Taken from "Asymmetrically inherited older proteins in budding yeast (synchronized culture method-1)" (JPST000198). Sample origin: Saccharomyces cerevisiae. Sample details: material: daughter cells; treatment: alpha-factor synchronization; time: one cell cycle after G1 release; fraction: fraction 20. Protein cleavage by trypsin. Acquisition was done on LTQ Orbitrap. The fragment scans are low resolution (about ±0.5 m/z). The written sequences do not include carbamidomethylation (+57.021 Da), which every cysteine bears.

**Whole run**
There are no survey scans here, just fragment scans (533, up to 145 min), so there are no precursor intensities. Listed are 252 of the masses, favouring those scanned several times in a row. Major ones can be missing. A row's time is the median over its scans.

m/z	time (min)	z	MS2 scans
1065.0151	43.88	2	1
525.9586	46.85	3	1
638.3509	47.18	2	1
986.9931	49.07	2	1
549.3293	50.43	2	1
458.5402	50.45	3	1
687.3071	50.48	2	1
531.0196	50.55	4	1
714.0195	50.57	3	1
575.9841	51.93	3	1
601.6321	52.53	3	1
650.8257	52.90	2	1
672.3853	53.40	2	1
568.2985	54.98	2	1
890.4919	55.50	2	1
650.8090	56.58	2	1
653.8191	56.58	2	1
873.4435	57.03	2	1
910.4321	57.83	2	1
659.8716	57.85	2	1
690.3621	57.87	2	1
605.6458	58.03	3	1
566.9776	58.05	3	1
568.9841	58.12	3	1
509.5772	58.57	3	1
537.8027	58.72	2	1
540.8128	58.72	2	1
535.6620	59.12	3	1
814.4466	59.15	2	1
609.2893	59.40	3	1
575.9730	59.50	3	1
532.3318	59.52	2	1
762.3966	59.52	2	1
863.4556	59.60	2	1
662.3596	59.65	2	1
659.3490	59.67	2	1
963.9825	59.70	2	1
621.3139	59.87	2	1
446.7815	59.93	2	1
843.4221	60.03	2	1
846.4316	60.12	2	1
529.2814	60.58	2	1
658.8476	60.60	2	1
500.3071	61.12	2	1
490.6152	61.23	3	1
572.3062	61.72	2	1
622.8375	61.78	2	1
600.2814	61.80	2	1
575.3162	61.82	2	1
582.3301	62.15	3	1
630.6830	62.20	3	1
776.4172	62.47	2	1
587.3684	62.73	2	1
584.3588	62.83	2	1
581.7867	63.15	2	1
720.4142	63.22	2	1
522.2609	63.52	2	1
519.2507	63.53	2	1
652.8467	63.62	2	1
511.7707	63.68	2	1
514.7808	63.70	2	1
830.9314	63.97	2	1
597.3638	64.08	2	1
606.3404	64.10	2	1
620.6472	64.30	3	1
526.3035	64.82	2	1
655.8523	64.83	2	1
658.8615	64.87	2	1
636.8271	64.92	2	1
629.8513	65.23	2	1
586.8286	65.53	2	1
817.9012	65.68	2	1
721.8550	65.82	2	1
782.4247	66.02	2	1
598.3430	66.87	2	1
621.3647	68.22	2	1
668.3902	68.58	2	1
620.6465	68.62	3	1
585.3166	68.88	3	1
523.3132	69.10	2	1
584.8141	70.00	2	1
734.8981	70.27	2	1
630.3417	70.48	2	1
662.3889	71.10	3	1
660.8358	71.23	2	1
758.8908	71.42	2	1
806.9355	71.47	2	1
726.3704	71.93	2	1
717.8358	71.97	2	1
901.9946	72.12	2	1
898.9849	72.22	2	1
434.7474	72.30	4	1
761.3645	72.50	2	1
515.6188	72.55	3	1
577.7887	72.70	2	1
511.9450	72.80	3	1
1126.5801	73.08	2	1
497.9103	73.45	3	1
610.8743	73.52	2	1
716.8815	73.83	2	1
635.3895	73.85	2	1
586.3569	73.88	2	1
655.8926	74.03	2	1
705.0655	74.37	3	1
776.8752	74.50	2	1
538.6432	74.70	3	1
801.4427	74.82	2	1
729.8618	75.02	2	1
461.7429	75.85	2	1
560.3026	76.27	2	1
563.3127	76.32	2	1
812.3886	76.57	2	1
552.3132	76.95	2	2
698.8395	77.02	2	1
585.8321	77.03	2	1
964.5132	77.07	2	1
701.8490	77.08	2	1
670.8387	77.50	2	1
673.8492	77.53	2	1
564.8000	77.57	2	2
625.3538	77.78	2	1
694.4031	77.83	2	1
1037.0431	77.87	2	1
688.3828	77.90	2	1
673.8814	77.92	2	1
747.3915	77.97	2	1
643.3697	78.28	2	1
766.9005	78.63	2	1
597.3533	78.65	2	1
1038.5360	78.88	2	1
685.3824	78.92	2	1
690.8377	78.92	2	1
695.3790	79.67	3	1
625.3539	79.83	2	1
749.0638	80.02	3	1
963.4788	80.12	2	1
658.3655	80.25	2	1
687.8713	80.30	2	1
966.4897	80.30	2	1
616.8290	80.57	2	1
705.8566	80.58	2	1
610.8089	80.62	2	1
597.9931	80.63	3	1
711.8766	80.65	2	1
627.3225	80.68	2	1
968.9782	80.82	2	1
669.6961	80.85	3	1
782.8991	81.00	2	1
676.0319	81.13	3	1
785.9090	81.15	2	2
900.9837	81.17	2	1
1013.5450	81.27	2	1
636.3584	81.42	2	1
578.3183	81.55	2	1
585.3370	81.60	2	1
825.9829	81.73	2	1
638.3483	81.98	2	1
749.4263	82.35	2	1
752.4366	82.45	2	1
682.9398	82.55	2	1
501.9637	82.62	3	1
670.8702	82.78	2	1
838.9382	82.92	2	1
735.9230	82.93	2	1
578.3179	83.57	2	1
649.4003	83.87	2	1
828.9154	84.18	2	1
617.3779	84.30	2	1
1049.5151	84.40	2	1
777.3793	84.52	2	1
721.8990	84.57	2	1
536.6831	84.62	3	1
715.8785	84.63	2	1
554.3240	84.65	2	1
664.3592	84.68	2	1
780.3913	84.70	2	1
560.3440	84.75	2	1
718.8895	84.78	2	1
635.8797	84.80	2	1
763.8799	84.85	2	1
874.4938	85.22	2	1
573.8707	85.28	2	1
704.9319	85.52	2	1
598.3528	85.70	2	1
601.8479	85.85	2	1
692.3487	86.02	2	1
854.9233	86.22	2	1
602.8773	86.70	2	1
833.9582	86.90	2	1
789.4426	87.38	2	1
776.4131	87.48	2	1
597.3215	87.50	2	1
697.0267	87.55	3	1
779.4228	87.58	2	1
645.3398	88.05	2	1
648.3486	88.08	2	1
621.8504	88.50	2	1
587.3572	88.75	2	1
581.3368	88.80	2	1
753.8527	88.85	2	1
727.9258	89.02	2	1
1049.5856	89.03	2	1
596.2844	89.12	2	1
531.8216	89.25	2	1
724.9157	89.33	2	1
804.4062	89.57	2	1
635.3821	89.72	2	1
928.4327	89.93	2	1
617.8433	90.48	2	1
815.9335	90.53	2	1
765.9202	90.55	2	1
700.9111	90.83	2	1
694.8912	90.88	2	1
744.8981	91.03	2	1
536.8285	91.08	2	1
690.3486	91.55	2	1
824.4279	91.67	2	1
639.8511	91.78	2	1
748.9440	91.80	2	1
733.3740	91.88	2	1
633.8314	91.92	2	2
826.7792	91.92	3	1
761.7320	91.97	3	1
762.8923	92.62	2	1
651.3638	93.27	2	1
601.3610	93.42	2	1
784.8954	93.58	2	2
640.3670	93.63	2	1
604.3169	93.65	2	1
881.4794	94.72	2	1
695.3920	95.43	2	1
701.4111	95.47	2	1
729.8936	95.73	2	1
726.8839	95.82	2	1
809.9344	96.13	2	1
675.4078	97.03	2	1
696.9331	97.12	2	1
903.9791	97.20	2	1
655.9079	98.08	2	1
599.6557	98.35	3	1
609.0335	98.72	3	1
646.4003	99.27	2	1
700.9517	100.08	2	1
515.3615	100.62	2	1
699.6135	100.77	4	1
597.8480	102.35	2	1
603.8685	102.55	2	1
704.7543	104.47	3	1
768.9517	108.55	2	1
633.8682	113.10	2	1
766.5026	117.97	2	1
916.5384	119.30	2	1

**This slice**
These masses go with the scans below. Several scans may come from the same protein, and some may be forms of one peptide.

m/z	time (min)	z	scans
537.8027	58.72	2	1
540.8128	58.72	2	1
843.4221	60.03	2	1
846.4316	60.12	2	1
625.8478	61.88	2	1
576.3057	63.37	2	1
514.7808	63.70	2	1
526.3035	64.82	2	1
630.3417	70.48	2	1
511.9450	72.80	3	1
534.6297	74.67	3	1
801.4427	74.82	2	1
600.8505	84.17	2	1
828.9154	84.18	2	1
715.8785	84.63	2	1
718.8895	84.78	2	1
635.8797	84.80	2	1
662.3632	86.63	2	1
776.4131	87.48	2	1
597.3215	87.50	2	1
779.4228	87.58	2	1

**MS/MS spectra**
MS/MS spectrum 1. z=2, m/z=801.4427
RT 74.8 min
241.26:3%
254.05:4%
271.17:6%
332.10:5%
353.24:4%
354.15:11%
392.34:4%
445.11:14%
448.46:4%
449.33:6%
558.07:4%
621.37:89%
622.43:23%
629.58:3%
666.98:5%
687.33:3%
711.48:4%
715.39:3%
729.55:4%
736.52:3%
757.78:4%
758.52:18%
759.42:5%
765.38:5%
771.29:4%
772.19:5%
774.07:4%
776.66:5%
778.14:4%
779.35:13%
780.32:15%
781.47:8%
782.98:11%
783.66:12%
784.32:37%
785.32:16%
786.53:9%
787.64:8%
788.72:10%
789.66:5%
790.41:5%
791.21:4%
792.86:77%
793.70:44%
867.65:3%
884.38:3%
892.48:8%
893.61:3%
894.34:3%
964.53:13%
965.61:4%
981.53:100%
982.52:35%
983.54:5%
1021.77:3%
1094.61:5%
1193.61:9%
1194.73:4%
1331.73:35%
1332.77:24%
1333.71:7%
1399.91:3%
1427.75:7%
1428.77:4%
Sequences that fit:
1. NRPTLQVGDLVYAR	0.99
Protein: Exosome complex component RRP40 (RRP40, Q08285)
Assigned peaks:
y5: 621.37
y6: 736.52
y8: 892.48
y12: 1331.73
b2: 271.17
b9: 981.53
b10: 1094.61
b11: 1193.61
b13: 1427.75
b2-NH3: 254.05
b9-NH3: 964.53
prec-H2O++: 792.86
y5 isotope: 622.43
y8 isotope: 893.61
b9-NH3 isotope: 965.61
b9 isotope: 982.52
b11 isotope: 1194.73
y12 isotope: 1332.77
b13 isotope: 1428.77

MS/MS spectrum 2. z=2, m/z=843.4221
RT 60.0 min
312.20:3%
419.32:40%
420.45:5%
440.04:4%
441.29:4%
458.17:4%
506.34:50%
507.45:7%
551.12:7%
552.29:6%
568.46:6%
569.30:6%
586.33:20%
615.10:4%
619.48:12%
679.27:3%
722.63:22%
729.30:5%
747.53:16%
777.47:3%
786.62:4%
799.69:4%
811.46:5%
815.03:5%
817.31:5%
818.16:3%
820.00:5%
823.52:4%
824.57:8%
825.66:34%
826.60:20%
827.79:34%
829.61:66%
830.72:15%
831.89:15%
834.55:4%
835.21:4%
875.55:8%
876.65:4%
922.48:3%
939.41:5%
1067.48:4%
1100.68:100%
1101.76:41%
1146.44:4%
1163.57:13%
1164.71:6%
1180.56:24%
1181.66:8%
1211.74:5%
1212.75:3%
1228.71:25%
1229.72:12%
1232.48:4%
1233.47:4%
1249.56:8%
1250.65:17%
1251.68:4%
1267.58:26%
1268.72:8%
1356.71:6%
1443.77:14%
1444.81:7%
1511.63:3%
Sequences that fit:
1. NQSQQPQQQLSPFR	0.99
Protein: Protein SSD1 (SSD1, P24276)
Assigned peaks:
y3: 419.32
y4: 506.34
y5: 619.48
y6: 747.53
y7: 875.55
y9: 1100.68
y10: 1228.71
y10++: 615.10
y11: 1356.71
y12: 1443.77
y12++: 722.63
y13++: 786.62
b4: 458.17
b5: 586.33
b7: 811.46
b8: 939.41
b9: 1067.48
b10: 1180.56
b11: 1267.58
y10-NH3: 1211.74
b3-H2O: 312.20
b5-H2O: 568.46
b5-NH3: 569.30
b8-NH3: 922.48
b10-NH3: 1163.57
b11-H2O: 1249.56
b11-NH3: 1250.65
prec-H2O++: 834.55
y3 isotope: 420.45
y4 isotope: 507.45
y7 isotope: 876.65
y9 isotope: 1101.76
b10-NH3 isotope: 1164.71
b10 isotope: 1181.66
y10-NH3 isotope: 1212.75
y10 isotope: 1229.72
b11-NH3 isotope: 1251.68
b11 isotope: 1268.72
y12 isotope: 1444.81

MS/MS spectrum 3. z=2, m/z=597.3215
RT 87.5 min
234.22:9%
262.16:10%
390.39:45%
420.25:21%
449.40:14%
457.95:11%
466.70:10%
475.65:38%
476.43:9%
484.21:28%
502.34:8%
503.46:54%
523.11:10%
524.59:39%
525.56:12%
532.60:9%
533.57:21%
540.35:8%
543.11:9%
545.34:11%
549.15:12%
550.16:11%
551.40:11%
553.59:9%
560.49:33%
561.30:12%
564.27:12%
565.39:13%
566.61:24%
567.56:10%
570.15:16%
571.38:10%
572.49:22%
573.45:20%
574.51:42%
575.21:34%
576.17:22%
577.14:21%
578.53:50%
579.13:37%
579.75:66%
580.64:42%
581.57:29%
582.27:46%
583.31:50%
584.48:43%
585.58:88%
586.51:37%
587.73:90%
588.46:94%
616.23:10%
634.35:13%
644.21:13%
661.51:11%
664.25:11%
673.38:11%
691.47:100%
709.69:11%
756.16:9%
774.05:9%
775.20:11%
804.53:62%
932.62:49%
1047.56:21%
Sequences that fit:
1. NFQIGTICIK	0.99
Protein: Inhibitory regulator protein BUD2/CLA2 (BUD2, P33314)
Assigned peaks:
y3: 420.25
y4: 533.57
y5: 634.35
y6: 691.47
y7: 804.53
y8: 932.62
b2: 262.16
b3: 390.39
b4: 503.46
b5: 560.49
b6: 661.51
b9: 1047.56
a2: 234.22
prec-H2O++: 588.46
b5 isotope: 561.30

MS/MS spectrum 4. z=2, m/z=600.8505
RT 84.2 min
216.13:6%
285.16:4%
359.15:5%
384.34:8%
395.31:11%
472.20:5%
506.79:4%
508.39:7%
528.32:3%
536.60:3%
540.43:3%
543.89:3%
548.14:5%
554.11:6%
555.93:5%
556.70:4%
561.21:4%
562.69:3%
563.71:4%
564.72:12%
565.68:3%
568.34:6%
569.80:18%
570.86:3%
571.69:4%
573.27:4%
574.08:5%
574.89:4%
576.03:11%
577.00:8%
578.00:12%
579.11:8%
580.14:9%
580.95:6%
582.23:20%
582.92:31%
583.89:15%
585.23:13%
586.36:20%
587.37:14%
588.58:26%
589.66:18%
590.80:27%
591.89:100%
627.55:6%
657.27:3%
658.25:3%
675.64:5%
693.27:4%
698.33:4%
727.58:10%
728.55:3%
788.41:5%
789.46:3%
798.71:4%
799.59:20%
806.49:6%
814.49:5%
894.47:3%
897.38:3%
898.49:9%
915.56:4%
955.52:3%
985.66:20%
Sequences that fit:
1. NTSVTALIFTK(+6)	0.99
Protein: tRNA (32-2'-O)-methyltransferase regulator TRM732 (TRM732, Q03496)
Assigned peaks:
y5: 627.55
y7: 799.59
y8: 898.49
y9: 985.66
b2: 216.13
b3-H2O: 285.16
prec-H2O++: 591.89

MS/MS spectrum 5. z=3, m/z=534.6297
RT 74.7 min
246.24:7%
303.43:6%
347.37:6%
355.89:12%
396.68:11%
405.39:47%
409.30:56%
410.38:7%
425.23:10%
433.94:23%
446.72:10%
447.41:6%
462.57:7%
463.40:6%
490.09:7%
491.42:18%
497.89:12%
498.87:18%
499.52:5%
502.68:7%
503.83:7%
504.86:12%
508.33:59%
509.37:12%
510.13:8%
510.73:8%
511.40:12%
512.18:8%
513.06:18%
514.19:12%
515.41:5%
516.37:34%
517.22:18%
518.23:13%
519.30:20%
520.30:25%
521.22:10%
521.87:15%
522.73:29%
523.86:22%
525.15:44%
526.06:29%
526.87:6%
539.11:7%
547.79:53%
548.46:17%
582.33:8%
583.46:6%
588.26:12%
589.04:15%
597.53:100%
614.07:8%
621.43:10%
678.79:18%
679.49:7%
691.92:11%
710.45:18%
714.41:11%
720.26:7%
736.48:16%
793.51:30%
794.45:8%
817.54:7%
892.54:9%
The same neutral mass as scan 1, at another charge and at about the same time. Recurring here: that scan's y5, y6 and y8.
Sequences that fit:
1. NRPTLQVGDLVYAR	0.99
Protein: Exosome complex component RRP40 (RRP40, Q08285)
Assigned peaks:
y2: 246.24
y3: 409.30
y4: 508.33
y5: 621.43
y6: 736.48
y7: 793.51
y8: 892.54
y8++: 446.72
b5: 582.33
b6: 710.45
b6++: 355.89
b7++: 405.39
b8++: 433.94
b10++: 547.79
b11++: 597.53
b13++: 714.41
b9++ or y4-NH3: 491.42
y3 isotope: 410.38
y4 isotope: 509.37
y7 isotope: 794.45

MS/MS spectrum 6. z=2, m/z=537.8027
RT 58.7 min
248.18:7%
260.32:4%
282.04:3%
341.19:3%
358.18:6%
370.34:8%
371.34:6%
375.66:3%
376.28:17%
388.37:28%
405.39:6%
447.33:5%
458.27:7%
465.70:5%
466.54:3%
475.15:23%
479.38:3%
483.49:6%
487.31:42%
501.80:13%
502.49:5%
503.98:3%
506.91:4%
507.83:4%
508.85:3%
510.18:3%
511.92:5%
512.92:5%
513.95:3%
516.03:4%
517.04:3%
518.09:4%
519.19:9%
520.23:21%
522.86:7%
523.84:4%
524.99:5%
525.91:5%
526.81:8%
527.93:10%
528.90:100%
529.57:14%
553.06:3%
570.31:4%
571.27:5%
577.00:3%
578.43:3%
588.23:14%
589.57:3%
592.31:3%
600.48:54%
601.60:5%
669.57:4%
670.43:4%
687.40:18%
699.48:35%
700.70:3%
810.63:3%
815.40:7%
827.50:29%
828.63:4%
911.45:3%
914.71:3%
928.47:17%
Sequences that fit:
1. CSQVLVQIK	0.99
Protein: Adenylyl cyclase-associated protein (SRV2, P17555)
Assigned peaks:
y2: 260.32
y3: 388.37
y4: 487.31
y5: 600.48
y6: 699.48
y7: 827.50
b2: 248.18
b3: 376.28
b4: 475.15
b5: 588.23
b6: 687.40
b7: 815.40
b8: 928.47
y3-H2O: 370.34
b3-H2O: 358.18
b5-H2O: 570.31
b5-NH3: 571.27
b8-NH3: 911.45
prec-H2O++: 528.90
prec-NH3++: 529.57
y5 isotope: 601.60
y7 isotope: 828.63

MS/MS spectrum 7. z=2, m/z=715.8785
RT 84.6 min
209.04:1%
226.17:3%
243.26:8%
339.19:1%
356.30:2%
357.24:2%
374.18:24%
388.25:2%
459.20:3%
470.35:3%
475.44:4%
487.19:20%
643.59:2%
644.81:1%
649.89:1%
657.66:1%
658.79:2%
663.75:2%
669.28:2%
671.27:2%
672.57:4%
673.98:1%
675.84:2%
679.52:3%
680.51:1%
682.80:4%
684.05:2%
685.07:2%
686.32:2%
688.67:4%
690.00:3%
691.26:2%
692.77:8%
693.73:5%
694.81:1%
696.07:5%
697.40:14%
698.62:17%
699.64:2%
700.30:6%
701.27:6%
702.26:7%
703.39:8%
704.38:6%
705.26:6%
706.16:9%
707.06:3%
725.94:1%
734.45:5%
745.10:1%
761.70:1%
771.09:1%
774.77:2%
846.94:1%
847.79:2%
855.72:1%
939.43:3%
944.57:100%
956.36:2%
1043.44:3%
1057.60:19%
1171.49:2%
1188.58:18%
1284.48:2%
Sequences that fit:
1. NQMLPICVSQLK	0.99
Protein: malate dehydrogenase (MDH2, A6ZN85)
Assigned peaks:
y3: 388.25
y4: 475.44
y6: 734.45
y8: 944.57
y9: 1057.60
y10: 1188.58
y11++: 658.79
b3: 374.18
b4: 487.19
b6: 697.40
b8: 956.36
b9: 1043.44
b10: 1171.49
b2-NH3: 226.17
b3-NH3: 357.24
b4-NH3: 470.35
b6-H2O: 679.52
b8-NH3: 939.43
a4: 459.20
b2 or y2-NH3: 243.26
b6-H2O isotope: 680.51

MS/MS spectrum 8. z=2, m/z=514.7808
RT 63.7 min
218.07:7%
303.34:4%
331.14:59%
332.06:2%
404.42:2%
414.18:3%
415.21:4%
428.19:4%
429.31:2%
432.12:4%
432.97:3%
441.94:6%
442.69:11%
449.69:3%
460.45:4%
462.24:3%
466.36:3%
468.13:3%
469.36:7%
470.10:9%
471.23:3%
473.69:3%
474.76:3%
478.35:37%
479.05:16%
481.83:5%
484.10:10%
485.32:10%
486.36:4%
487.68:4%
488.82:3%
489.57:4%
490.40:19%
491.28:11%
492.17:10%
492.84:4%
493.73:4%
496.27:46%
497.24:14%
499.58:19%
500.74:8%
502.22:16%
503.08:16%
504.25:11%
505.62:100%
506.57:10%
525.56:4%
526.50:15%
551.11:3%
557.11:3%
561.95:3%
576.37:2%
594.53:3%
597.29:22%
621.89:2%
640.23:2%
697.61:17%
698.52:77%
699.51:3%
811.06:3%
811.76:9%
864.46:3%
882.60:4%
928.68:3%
Sequences that fit:
1. CGITAPYLK(+6)	0.99
Protein: Actin patches distal protein 1 (APD1, P38281)
Assigned peaks:
y4: 526.50
y5: 597.29
y6: 698.52
b2: 218.07
b3: 331.14
b4: 432.12
b5: 503.08
b4-H2O: 414.18
b5-H2O: 485.32
prec-H2O++: 505.62
b5-H2O isotope: 486.36
y6 isotope: 699.51

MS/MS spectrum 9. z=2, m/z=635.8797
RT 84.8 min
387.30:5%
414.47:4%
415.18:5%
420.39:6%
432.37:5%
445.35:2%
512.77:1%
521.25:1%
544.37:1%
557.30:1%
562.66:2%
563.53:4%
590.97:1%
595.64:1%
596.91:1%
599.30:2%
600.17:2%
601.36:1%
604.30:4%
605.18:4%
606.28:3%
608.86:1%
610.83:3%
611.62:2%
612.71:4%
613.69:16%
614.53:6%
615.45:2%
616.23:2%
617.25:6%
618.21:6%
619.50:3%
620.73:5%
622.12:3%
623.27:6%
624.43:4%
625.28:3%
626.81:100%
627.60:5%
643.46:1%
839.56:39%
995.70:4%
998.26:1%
Sequences that fit:
1. QFGVPVVVAINK	0.90
Protein: C-1-tetrahydrofolate synthase, cytoplasmic (ADE3, P07245)
Assigned peaks:
y8: 839.56
y8++: 420.39
y10: 995.70
b4: 432.37
b4-NH3: 415.18
prec-H2O++: 626.81

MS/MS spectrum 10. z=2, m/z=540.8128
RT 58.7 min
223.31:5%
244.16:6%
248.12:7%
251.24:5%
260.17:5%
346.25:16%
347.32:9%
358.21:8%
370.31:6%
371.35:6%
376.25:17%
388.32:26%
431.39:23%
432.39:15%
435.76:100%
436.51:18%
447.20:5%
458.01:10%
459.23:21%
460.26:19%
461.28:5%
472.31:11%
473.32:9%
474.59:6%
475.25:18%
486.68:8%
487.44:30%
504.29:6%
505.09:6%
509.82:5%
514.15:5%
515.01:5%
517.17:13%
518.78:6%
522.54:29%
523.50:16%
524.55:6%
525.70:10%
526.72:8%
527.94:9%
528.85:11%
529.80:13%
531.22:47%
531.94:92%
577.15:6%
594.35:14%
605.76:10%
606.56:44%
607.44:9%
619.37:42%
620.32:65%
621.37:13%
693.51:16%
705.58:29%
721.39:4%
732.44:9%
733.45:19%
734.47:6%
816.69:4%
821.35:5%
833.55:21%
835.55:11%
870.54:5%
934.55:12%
Against scan 6, this peptide measures about 6.02 Da heavier. The peaks in common include scan 6's b2, b3 and b4. Moved by the same mass: that scan's y5 to 606.56, y6 to 705.58, y7 to 833.55.
Sequences that fit:
1. CSQVLVQIK(+6)	0.95
Protein: Adenylyl cyclase-associated protein (SRV2, P17555)
Assigned peaks:
y5: 606.56
y6: 705.58
y7: 833.55
b2: 248.12
b3: 376.25
b4: 475.25
y7-NH3: 816.69
b3-H2O: 358.21
a4: 447.20
prec-H2O++: 531.94
y5 isotope: 607.44

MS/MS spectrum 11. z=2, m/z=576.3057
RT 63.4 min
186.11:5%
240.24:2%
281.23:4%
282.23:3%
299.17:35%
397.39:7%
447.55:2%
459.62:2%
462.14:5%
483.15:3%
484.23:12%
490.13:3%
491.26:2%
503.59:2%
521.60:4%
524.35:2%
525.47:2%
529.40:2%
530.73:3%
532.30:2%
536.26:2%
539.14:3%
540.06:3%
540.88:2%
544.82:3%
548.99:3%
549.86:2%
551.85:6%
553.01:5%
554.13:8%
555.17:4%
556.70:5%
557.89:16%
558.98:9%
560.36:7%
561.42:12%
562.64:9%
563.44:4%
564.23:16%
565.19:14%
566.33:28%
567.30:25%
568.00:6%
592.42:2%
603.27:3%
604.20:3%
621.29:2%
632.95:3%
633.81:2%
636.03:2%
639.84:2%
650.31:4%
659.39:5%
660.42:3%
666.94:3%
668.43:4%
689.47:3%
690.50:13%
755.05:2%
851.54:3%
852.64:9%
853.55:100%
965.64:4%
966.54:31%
Sequences that fit:
1. NAIYSLSYSK(+6)	0.99
Protein: SAGA complex/transcription factor TFIID complex subunit TAF5 (TAF5, P38129)
Assigned peaks:
y2: 240.24
y4: 490.13
y5: 603.27
y6: 690.50
y7: 853.55
y8: 966.54
y8++: 484.23
b2: 186.11
b3: 299.17
b4: 462.14
b3-H2O: 281.23
b5-NH3: 532.30

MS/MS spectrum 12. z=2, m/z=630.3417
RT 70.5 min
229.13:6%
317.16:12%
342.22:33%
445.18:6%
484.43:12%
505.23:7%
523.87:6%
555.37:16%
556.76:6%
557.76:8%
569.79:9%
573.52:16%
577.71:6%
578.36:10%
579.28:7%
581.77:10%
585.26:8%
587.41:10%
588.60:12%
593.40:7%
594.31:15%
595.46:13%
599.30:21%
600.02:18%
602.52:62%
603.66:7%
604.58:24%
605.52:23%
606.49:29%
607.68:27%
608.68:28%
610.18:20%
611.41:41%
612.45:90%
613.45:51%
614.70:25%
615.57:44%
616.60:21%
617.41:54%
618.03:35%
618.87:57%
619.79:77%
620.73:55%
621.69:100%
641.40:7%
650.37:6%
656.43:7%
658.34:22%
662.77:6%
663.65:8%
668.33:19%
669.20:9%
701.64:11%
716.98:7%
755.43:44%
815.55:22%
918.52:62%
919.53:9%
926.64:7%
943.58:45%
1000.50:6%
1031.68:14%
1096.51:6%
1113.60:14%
Sequences that fit:
1. NNLYSLASHLK	0.99
Protein: Poly(A) RNA polymerase protein 2 (PAP2, P53632)
Assigned peaks:
y4: 484.43
y5: 555.37
y6: 668.33
y7: 755.43
y8: 918.52
y9: 1031.68
y10++: 573.52
b2: 229.13
b3: 342.22
b4: 505.23
b9: 1000.50
b10: 1113.60
y6-H2O: 650.37
b10-NH3: 1096.51
prec-H2O++: 621.69
y6 isotope: 669.20
y8 isotope: 919.53

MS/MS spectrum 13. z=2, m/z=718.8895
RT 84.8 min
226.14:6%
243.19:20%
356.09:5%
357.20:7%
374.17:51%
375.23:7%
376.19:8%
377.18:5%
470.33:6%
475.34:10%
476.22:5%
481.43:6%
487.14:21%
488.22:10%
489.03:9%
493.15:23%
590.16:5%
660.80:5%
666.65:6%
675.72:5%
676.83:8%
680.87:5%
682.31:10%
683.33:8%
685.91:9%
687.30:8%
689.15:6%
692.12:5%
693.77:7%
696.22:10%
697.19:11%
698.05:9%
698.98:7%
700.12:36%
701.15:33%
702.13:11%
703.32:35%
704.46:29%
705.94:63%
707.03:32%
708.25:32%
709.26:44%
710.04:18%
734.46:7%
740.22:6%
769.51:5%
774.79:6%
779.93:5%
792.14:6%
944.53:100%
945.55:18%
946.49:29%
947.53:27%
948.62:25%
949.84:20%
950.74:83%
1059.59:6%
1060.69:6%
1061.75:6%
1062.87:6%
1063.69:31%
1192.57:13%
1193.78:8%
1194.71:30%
Relative to scan 7, this peptide measures about 6.02 Da heavier. The peaks in common include that scan's b3 and b4. Moved by the same mass: scan 7's y4 to 481.43, y8 to 950.74, y9 to 1063.69, y10 to 1194.71.
Sequences that fit:
1. NQMLPICVSQLK(+6)	0.70
Protein: malate dehydrogenase (MDH2, A6ZN85), if the peptide is right
Assigned peaks:
y4: 481.43
y8: 950.74
y9: 1063.69
y10: 1194.71
b2: 243.19
b3: 374.17
b4: 487.14
b2-NH3: 226.14
b3-H2O: 356.09
b3-NH3: 357.20
b4-NH3: 470.33
b3 isotope: 375.23

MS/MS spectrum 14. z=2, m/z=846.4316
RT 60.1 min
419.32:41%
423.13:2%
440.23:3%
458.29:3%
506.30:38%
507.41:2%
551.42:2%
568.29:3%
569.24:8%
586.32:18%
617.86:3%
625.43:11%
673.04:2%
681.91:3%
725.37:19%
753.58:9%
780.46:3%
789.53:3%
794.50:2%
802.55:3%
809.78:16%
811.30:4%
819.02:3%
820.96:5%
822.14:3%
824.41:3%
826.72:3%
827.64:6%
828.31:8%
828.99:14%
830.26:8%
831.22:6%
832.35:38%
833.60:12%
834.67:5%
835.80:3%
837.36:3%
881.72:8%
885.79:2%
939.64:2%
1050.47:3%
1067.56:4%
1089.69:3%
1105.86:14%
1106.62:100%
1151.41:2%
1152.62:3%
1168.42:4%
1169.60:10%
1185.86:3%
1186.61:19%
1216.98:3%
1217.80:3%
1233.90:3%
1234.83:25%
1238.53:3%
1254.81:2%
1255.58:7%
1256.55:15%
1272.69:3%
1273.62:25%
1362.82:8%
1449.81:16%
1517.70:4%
Compared with scan 2, this peptide measures about 6.02 Da heavier. The peaks in common include that scan's b4, b5, b7, b8 and b9. Moved by the same mass, divided by the ion's charge: scan 2's y5 to 625.43, y6 to 753.58, y9 to 1106.62, y10 to 1234.83, y10++ to 617.86.
Sequences that fit:
1. NQSQQPQQQLSPFR(+6)	0.99
Protein: Protein SSD1 (SSD1, P24276)
Assigned peaks:
y5: 625.43
y6: 753.58
y9: 1106.62
y10: 1234.83
y10++: 617.86
y11: 1362.82
y11++: 681.91
y12: 1449.81
y12++: 725.37
y13++: 789.53
b4: 458.29
b5: 586.32
b7: 811.30
b8: 939.64
b9: 1067.56
y9-NH3: 1089.69
y10-NH3: 1217.80
b4-H2O: 440.23
b5-H2O: 568.29
b5-NH3: 569.24
b7-NH3: 794.50
b9-NH3: 1050.47
a10: 1152.62

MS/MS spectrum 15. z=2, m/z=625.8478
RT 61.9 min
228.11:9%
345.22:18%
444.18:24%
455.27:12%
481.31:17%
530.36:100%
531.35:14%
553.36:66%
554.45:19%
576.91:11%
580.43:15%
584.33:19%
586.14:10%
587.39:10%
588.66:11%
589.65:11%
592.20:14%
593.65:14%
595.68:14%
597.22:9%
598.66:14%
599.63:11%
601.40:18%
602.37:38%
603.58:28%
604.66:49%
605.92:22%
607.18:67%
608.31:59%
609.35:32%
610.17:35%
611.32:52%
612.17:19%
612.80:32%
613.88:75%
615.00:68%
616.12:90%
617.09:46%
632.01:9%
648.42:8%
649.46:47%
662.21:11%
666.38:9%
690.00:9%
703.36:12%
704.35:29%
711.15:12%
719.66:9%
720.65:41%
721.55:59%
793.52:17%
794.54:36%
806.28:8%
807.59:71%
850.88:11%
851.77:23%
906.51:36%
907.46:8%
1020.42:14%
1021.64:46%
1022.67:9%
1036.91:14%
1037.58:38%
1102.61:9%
Sequences that fit:
1. NVMVSALPTNAK(+6)	0.80
Protein: Sulfite reductase [NADPH] subunit beta (MET5, P47169), if the peptide is right
Assigned peaks:
y6: 649.46
y7: 720.65
y8: 807.59
y9: 906.51
y10: 1037.58
b3: 345.22
b4: 444.18
b6: 602.37
b6-H2O: 584.33
y9 isotope: 907.46

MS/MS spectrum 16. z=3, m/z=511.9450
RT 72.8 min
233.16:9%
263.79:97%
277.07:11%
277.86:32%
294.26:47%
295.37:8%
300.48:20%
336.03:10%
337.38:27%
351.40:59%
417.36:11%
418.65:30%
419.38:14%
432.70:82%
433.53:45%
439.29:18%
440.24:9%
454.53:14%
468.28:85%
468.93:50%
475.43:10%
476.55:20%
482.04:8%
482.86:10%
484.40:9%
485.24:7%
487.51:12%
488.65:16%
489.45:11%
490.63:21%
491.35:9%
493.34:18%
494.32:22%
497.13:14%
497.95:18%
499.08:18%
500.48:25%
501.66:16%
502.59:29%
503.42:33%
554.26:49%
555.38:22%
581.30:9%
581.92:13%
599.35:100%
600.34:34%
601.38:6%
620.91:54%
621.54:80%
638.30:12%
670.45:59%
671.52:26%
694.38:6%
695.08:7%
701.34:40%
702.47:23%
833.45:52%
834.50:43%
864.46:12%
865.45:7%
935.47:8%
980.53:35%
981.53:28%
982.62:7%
Sequences that fit:
1. DHPFGFYAKPVKK	0.80
Protein: SUMO-conjugating enzyme UBC9 (UBC9, P50623), if the peptide is right
Assigned peaks:
y5: 599.35
y6: 670.45
y6++: 336.03
y7: 833.45
y7++: 417.36
y8: 980.53
y8++: 490.63
b4: 497.13
b5: 554.26
b5++: 277.86
b6: 701.34
b6++: 351.40
b7: 864.46
b7++: 432.70
b8: 935.47
b8++: 468.28
b12++: 694.38
b5 isotope: 555.38
y5 isotope: 600.34
y6 isotope: 671.52
b6 isotope: 702.47
b7 isotope: 865.45
y8 isotope: 981.53

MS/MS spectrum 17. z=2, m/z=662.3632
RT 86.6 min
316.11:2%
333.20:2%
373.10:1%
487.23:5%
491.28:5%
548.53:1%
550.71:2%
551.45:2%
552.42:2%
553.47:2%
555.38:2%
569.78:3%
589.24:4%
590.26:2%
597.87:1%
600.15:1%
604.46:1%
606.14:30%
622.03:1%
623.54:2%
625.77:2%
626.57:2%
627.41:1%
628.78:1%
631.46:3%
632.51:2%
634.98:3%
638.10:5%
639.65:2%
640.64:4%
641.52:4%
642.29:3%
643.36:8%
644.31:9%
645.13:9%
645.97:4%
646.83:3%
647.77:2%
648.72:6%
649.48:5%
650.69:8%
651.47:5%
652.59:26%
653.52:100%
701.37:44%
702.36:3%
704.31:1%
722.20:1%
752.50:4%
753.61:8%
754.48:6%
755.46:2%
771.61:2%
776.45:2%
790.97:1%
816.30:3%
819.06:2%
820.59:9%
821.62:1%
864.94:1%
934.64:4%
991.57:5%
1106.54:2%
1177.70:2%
Sequences that fit:
1. QGFGNLPICIAK(+6)	0.70
Protein: C-1-tetrahydrofolate synthase, cytoplasmic (ADE3, P07245) (or a close relative), if the peptide is right
Assigned peaks:
y7: 820.59
y8: 934.64
y9: 991.57
y11-H2O: 1177.70
b5-NH3: 487.23
prec-H2O++: 653.52
y7 isotope: 821.62

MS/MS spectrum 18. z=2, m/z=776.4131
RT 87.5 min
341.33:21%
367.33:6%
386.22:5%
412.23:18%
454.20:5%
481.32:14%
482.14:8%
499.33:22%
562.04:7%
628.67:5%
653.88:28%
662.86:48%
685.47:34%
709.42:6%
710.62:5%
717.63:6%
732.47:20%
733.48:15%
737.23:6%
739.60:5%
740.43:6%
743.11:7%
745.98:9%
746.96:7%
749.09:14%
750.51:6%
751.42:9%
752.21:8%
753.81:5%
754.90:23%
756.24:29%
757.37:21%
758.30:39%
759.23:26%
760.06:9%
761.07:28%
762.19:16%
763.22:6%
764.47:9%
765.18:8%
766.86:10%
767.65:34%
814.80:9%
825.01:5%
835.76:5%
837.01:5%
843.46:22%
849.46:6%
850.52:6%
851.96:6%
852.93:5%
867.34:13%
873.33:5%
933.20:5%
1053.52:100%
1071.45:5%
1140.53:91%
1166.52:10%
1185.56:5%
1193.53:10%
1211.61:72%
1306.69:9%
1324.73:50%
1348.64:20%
Sequences that fit:
1. NIIASPLSAGFNYGK	0.99
Protein: Mediator of RNA polymerase II transcription subunit 16 (SIN4, P32259)
Assigned peaks:
y3: 367.33
y6: 685.47
y7: 756.24
y8: 843.46
y10: 1053.52
y11: 1140.53
y12: 1211.61
y13: 1324.73
y13++: 662.86
b3: 341.33
b4: 412.23
b5: 499.33
b7: 709.42
b9: 867.34
b11: 1071.45
b12: 1185.56
b13: 1348.64
y12-H2O: 1193.53
y13-H2O: 1306.69
y13-H2O++: 653.88
b9-H2O: 849.46
y4 or b5-H2O: 481.32
prec-H2O++: 767.65

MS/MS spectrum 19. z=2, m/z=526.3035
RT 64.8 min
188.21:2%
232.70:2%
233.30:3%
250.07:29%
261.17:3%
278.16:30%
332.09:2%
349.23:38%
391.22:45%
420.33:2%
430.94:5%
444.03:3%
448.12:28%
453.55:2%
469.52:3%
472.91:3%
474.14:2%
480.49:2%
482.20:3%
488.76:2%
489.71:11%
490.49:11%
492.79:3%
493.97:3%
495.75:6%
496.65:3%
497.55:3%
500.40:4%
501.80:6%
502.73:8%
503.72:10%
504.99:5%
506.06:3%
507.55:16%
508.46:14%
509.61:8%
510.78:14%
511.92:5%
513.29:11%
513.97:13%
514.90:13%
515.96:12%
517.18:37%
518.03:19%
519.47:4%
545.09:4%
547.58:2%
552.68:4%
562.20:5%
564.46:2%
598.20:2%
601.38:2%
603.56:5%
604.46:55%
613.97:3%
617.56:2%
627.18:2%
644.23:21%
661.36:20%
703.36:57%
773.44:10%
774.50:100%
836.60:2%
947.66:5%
Sequences that fit:
1. NYAVNVPLR(+6)	0.99
Protein: Histone deacetylase RPD3 (RPD3, P32561)
Assigned peaks:
y3: 391.22
y4: 490.49
y5: 604.46
y6: 703.36
y7: 774.50
b2: 278.16
b3: 349.23
b4: 448.12
b5: 562.20
b6: 661.36
b2-NH3: 261.17
b3-NH3: 332.09
b6-NH3: 644.23
a2: 250.07
prec-H2O++: 517.18

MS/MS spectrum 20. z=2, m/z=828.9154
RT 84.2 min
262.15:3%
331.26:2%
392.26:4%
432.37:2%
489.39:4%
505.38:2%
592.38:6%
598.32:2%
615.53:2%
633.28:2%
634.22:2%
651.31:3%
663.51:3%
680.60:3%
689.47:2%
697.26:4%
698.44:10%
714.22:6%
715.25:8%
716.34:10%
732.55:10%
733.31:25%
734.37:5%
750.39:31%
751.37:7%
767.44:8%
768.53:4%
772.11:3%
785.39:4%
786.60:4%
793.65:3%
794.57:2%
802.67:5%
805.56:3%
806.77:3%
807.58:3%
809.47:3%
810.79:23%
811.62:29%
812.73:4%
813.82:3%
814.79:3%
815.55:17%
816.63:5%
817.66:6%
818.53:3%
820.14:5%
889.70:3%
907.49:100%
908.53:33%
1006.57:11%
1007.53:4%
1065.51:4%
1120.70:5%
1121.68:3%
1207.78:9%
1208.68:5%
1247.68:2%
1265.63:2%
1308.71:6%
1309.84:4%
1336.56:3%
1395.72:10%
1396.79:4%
Sequences that fit:
1. NFSTSNVPFASIASSK	0.99
Protein: Enhancer of polycomb-like protein 1 (EPL1, P43572)
Assigned peaks:
y4: 392.26
y5: 505.38
y6: 592.38
y7: 663.51
y9: 907.49
y10: 1006.57
y11: 1120.70
y12: 1207.78
y14: 1395.72
y14++: 698.44
y15++: 772.11
b2: 262.15
b6: 651.31
b7: 750.39
b10: 1065.51
b12: 1265.63
b13: 1336.56
b3-H2O: 331.26
b4-H2O: 432.37
b6-H2O: 633.28
b7-H2O: 732.55
b7-NH3: 733.31
b12-H2O: 1247.68
prec-H2O++: 820.14
b7-NH3 isotope: 734.37
b7 isotope: 751.37
y9 isotope: 908.53
y10 isotope: 1007.53
y11 isotope: 1121.68
y12 isotope: 1208.68
y14 isotope: 1396.79

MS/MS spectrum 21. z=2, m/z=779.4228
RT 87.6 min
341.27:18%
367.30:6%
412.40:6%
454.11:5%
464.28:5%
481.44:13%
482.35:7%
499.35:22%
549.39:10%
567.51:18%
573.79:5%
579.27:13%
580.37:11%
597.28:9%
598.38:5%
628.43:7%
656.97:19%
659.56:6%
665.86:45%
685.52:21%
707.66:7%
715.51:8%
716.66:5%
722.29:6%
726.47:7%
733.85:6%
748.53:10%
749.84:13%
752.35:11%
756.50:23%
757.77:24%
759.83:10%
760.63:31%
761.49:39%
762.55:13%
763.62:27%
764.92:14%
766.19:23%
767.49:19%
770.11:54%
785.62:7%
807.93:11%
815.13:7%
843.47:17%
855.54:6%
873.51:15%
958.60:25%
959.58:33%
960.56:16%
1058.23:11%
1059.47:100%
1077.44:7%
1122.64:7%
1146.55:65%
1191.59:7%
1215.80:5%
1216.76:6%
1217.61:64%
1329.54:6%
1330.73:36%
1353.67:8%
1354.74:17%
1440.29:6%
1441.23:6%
Against scan 18, the neutral mass is about 6.02 Da heavier. Shared peaks include scan 18's b3, b4 and b5. Shifted by that mass, divided by the ion's charge: scan 18's y10 to 1059.47, y11 to 1146.55, y12 to 1217.61, y13 to 1330.73, y13++ to 665.86.
Sequences that fit:
1. NIIASPLSAGFNYGK(+6)	0.99
Protein: Mediator of RNA polymerase II transcription subunit 16 (SIN4, P32259)
Assigned peaks:
y10: 1059.47
y11: 1146.55
y11++: 573.79
y12: 1217.61
y13: 1330.73
y13++: 665.86
b3: 341.27
b4: 412.40
b5: 499.35
y13-H2O++: 656.97
b6-NH3: 579.27
prec-H2O++: 770.11

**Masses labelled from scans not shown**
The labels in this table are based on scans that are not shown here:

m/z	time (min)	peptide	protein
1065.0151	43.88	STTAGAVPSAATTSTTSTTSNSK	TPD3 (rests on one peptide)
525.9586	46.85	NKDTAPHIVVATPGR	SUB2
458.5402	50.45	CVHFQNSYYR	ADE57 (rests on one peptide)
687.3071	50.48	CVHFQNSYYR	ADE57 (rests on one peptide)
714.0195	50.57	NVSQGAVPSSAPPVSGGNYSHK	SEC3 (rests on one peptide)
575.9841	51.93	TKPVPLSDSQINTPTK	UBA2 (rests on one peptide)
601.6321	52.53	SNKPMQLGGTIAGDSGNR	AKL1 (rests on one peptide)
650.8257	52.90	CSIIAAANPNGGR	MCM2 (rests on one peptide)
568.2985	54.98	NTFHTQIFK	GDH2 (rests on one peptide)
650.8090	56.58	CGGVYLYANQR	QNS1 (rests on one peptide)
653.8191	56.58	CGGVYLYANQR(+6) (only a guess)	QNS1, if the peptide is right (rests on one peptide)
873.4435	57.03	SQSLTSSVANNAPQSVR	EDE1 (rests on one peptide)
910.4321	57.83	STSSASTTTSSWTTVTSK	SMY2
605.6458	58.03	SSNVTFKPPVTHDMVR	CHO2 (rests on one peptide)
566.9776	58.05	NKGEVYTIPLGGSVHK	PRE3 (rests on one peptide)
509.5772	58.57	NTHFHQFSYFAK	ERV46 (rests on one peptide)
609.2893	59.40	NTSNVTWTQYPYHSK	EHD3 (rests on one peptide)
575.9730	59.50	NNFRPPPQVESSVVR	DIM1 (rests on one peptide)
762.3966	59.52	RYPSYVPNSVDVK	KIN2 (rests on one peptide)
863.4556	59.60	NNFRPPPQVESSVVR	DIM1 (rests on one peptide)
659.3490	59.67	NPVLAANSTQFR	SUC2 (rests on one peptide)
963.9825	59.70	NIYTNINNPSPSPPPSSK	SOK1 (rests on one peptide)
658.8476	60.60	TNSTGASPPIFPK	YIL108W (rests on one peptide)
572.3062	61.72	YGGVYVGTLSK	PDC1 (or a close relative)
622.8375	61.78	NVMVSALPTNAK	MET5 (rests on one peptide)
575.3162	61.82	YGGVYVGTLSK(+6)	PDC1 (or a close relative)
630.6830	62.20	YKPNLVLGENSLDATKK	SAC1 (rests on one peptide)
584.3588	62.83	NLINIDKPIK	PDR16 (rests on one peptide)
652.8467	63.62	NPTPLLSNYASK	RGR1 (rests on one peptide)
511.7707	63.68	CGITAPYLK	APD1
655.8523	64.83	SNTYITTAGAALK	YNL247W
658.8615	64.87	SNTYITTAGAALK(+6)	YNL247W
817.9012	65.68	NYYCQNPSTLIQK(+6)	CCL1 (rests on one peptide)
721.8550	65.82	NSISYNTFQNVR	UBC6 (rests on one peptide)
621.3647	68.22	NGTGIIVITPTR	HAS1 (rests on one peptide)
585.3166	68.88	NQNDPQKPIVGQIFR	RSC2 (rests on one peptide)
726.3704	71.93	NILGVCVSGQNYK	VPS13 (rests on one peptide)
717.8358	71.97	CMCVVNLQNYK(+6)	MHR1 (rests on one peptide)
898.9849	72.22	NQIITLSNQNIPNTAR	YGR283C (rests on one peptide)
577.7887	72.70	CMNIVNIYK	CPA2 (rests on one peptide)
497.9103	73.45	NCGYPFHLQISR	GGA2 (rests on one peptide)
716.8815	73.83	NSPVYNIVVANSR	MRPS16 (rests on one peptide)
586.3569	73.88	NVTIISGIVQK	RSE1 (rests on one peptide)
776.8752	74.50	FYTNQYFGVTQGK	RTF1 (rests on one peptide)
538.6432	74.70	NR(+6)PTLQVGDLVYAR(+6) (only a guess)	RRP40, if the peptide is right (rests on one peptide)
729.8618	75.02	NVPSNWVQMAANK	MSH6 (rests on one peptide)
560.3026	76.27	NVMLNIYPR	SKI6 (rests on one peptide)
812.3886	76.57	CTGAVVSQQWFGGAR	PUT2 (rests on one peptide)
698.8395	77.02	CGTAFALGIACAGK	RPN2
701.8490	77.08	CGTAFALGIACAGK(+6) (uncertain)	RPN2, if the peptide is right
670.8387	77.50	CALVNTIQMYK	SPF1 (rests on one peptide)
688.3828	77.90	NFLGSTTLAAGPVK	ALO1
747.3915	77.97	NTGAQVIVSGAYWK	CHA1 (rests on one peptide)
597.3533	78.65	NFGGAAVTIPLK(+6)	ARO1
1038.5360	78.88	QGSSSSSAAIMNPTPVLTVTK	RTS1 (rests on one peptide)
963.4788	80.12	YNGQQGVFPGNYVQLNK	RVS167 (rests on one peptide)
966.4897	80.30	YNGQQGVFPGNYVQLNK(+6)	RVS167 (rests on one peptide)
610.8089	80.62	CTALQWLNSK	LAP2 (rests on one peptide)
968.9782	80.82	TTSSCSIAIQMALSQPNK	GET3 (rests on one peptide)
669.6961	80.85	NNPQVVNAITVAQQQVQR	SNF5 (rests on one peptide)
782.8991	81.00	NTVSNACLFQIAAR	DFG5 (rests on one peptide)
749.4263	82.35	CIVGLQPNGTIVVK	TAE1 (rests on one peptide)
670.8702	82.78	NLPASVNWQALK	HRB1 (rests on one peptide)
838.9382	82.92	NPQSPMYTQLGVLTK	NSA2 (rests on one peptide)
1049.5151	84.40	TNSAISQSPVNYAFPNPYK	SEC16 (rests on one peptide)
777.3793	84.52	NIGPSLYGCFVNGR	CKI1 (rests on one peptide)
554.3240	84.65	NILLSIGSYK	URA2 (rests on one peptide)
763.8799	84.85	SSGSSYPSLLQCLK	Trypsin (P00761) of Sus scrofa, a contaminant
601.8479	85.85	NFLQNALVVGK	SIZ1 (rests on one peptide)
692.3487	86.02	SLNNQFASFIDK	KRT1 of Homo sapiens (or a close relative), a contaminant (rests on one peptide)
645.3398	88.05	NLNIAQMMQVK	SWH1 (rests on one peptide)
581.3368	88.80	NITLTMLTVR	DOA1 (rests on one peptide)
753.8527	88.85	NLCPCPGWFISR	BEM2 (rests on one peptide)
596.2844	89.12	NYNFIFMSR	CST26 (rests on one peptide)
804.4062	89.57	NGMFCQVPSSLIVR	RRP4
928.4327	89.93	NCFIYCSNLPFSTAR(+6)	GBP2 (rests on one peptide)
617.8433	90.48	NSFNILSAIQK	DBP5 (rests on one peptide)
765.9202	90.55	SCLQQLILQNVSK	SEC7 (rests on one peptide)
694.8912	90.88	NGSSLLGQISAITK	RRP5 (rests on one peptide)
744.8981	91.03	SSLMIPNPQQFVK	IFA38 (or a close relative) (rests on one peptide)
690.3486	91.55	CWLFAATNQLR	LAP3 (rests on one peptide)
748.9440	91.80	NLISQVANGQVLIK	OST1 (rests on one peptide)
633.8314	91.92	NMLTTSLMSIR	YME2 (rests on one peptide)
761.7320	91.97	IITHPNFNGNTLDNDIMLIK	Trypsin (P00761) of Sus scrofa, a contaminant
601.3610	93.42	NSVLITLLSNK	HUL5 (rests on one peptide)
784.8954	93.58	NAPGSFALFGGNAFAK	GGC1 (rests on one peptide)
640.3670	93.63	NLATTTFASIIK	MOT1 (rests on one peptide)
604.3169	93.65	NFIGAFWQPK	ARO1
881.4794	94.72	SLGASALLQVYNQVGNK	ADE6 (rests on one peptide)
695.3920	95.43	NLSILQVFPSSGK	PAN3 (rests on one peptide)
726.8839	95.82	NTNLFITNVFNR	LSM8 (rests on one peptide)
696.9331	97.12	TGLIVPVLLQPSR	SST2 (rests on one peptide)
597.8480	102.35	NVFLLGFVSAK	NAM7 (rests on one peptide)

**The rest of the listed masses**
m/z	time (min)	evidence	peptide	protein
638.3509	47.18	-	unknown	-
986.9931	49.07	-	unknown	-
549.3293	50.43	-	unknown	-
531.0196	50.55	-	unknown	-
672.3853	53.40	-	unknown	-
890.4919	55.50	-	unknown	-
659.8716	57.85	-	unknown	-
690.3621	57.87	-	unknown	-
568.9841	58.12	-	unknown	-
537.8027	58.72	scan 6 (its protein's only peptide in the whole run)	CSQVLVQIK	SRV2 (rests on one peptide)
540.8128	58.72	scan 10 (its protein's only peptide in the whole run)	CSQVLVQIK(+6)	SRV2 (rests on one peptide)
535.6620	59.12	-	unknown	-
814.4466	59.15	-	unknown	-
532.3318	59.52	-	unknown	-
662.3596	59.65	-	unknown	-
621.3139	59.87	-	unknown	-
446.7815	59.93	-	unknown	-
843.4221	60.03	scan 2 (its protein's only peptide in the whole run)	NQSQQPQQQLSPFR	SSD1 (rests on one peptide)
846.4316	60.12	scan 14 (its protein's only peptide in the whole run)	NQSQQPQQQLSPFR(+6)	SSD1 (rests on one peptide)
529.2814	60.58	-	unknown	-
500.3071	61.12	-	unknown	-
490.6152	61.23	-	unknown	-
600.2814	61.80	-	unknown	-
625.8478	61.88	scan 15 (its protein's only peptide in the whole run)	NVMVSALPTNAK(+6) (uncertain)	MET5, if the peptide is right (rests on one peptide)
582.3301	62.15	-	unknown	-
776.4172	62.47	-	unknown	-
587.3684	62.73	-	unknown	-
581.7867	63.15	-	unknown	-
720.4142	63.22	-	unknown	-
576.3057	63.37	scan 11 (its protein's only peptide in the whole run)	NAIYSLSYSK(+6)	TAF5 (rests on one peptide)
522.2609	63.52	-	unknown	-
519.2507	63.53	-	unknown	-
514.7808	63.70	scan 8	CGITAPYLK(+6)	APD1
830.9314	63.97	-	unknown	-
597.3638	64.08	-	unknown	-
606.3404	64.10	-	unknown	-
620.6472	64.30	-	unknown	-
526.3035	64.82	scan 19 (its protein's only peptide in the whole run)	NYAVNVPLR(+6)	RPD3 (rests on one peptide)
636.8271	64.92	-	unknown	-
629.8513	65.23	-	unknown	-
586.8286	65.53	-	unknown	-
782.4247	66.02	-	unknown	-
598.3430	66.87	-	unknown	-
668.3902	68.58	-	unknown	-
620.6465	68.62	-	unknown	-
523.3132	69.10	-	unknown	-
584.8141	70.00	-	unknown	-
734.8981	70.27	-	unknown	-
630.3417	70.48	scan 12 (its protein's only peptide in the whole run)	NNLYSLASHLK	PAP2 (rests on one peptide)
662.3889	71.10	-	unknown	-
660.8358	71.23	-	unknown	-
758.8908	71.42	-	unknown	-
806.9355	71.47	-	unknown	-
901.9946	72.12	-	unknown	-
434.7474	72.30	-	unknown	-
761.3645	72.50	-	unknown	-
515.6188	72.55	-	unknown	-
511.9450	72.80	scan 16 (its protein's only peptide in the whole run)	DHPFGFYAKPVKK (uncertain)	UBC9, if the peptide is right (rests on one peptide)
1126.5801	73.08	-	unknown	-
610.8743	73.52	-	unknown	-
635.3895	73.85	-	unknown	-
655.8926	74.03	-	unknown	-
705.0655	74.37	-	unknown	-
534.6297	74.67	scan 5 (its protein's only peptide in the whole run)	NRPTLQVGDLVYAR	RRP40 (rests on one peptide)
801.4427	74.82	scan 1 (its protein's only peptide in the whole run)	NRPTLQVGDLVYAR	RRP40 (rests on one peptide)
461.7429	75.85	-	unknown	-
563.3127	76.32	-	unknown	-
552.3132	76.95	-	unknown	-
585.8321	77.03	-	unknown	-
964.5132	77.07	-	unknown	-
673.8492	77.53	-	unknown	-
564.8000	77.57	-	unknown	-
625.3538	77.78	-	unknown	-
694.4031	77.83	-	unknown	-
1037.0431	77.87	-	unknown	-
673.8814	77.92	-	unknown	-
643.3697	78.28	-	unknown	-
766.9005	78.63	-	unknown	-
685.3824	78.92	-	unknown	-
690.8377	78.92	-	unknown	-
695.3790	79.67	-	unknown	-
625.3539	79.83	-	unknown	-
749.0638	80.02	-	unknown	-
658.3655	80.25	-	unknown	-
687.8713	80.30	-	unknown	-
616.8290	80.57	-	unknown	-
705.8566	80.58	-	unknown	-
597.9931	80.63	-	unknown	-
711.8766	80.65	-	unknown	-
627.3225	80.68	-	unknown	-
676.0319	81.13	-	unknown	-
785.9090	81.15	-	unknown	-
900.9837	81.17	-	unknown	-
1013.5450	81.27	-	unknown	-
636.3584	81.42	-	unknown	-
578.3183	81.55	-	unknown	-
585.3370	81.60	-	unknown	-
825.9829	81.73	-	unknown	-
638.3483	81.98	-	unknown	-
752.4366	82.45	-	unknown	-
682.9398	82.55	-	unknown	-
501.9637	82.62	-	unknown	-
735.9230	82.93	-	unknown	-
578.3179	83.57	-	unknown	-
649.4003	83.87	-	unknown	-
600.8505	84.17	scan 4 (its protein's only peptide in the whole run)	NTSVTALIFTK(+6)	TRM732 (rests on one peptide)
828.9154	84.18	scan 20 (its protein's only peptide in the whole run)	NFSTSNVPFASIASSK	EPL1 (rests on one peptide)
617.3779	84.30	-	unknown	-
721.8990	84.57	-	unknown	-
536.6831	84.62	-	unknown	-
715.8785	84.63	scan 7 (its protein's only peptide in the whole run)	NQMLPICVSQLK	MDH2 (rests on one peptide)
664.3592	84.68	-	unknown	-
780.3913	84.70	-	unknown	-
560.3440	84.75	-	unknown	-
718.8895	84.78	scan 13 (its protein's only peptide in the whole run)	NQMLPICVSQLK(+6) (uncertain)	MDH2, if the peptide is right (rests on one peptide)
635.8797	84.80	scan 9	QFGVPVVVAINK	ADE3
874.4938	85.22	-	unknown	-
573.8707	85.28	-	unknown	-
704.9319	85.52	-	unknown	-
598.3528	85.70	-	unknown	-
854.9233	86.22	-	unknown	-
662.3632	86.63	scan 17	QGFGNLPICIAK(+6) (uncertain)	ADE3 (or a close relative), if the peptide is right
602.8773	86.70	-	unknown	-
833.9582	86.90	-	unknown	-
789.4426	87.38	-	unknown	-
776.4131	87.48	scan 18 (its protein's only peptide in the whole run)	NIIASPLSAGFNYGK	SIN4 (rests on one peptide)
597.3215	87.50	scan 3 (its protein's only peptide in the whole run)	NFQIGTICIK	BUD2 (rests on one peptide)
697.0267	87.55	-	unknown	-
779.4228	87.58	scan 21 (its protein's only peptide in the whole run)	NIIASPLSAGFNYGK(+6)	SIN4 (rests on one peptide)
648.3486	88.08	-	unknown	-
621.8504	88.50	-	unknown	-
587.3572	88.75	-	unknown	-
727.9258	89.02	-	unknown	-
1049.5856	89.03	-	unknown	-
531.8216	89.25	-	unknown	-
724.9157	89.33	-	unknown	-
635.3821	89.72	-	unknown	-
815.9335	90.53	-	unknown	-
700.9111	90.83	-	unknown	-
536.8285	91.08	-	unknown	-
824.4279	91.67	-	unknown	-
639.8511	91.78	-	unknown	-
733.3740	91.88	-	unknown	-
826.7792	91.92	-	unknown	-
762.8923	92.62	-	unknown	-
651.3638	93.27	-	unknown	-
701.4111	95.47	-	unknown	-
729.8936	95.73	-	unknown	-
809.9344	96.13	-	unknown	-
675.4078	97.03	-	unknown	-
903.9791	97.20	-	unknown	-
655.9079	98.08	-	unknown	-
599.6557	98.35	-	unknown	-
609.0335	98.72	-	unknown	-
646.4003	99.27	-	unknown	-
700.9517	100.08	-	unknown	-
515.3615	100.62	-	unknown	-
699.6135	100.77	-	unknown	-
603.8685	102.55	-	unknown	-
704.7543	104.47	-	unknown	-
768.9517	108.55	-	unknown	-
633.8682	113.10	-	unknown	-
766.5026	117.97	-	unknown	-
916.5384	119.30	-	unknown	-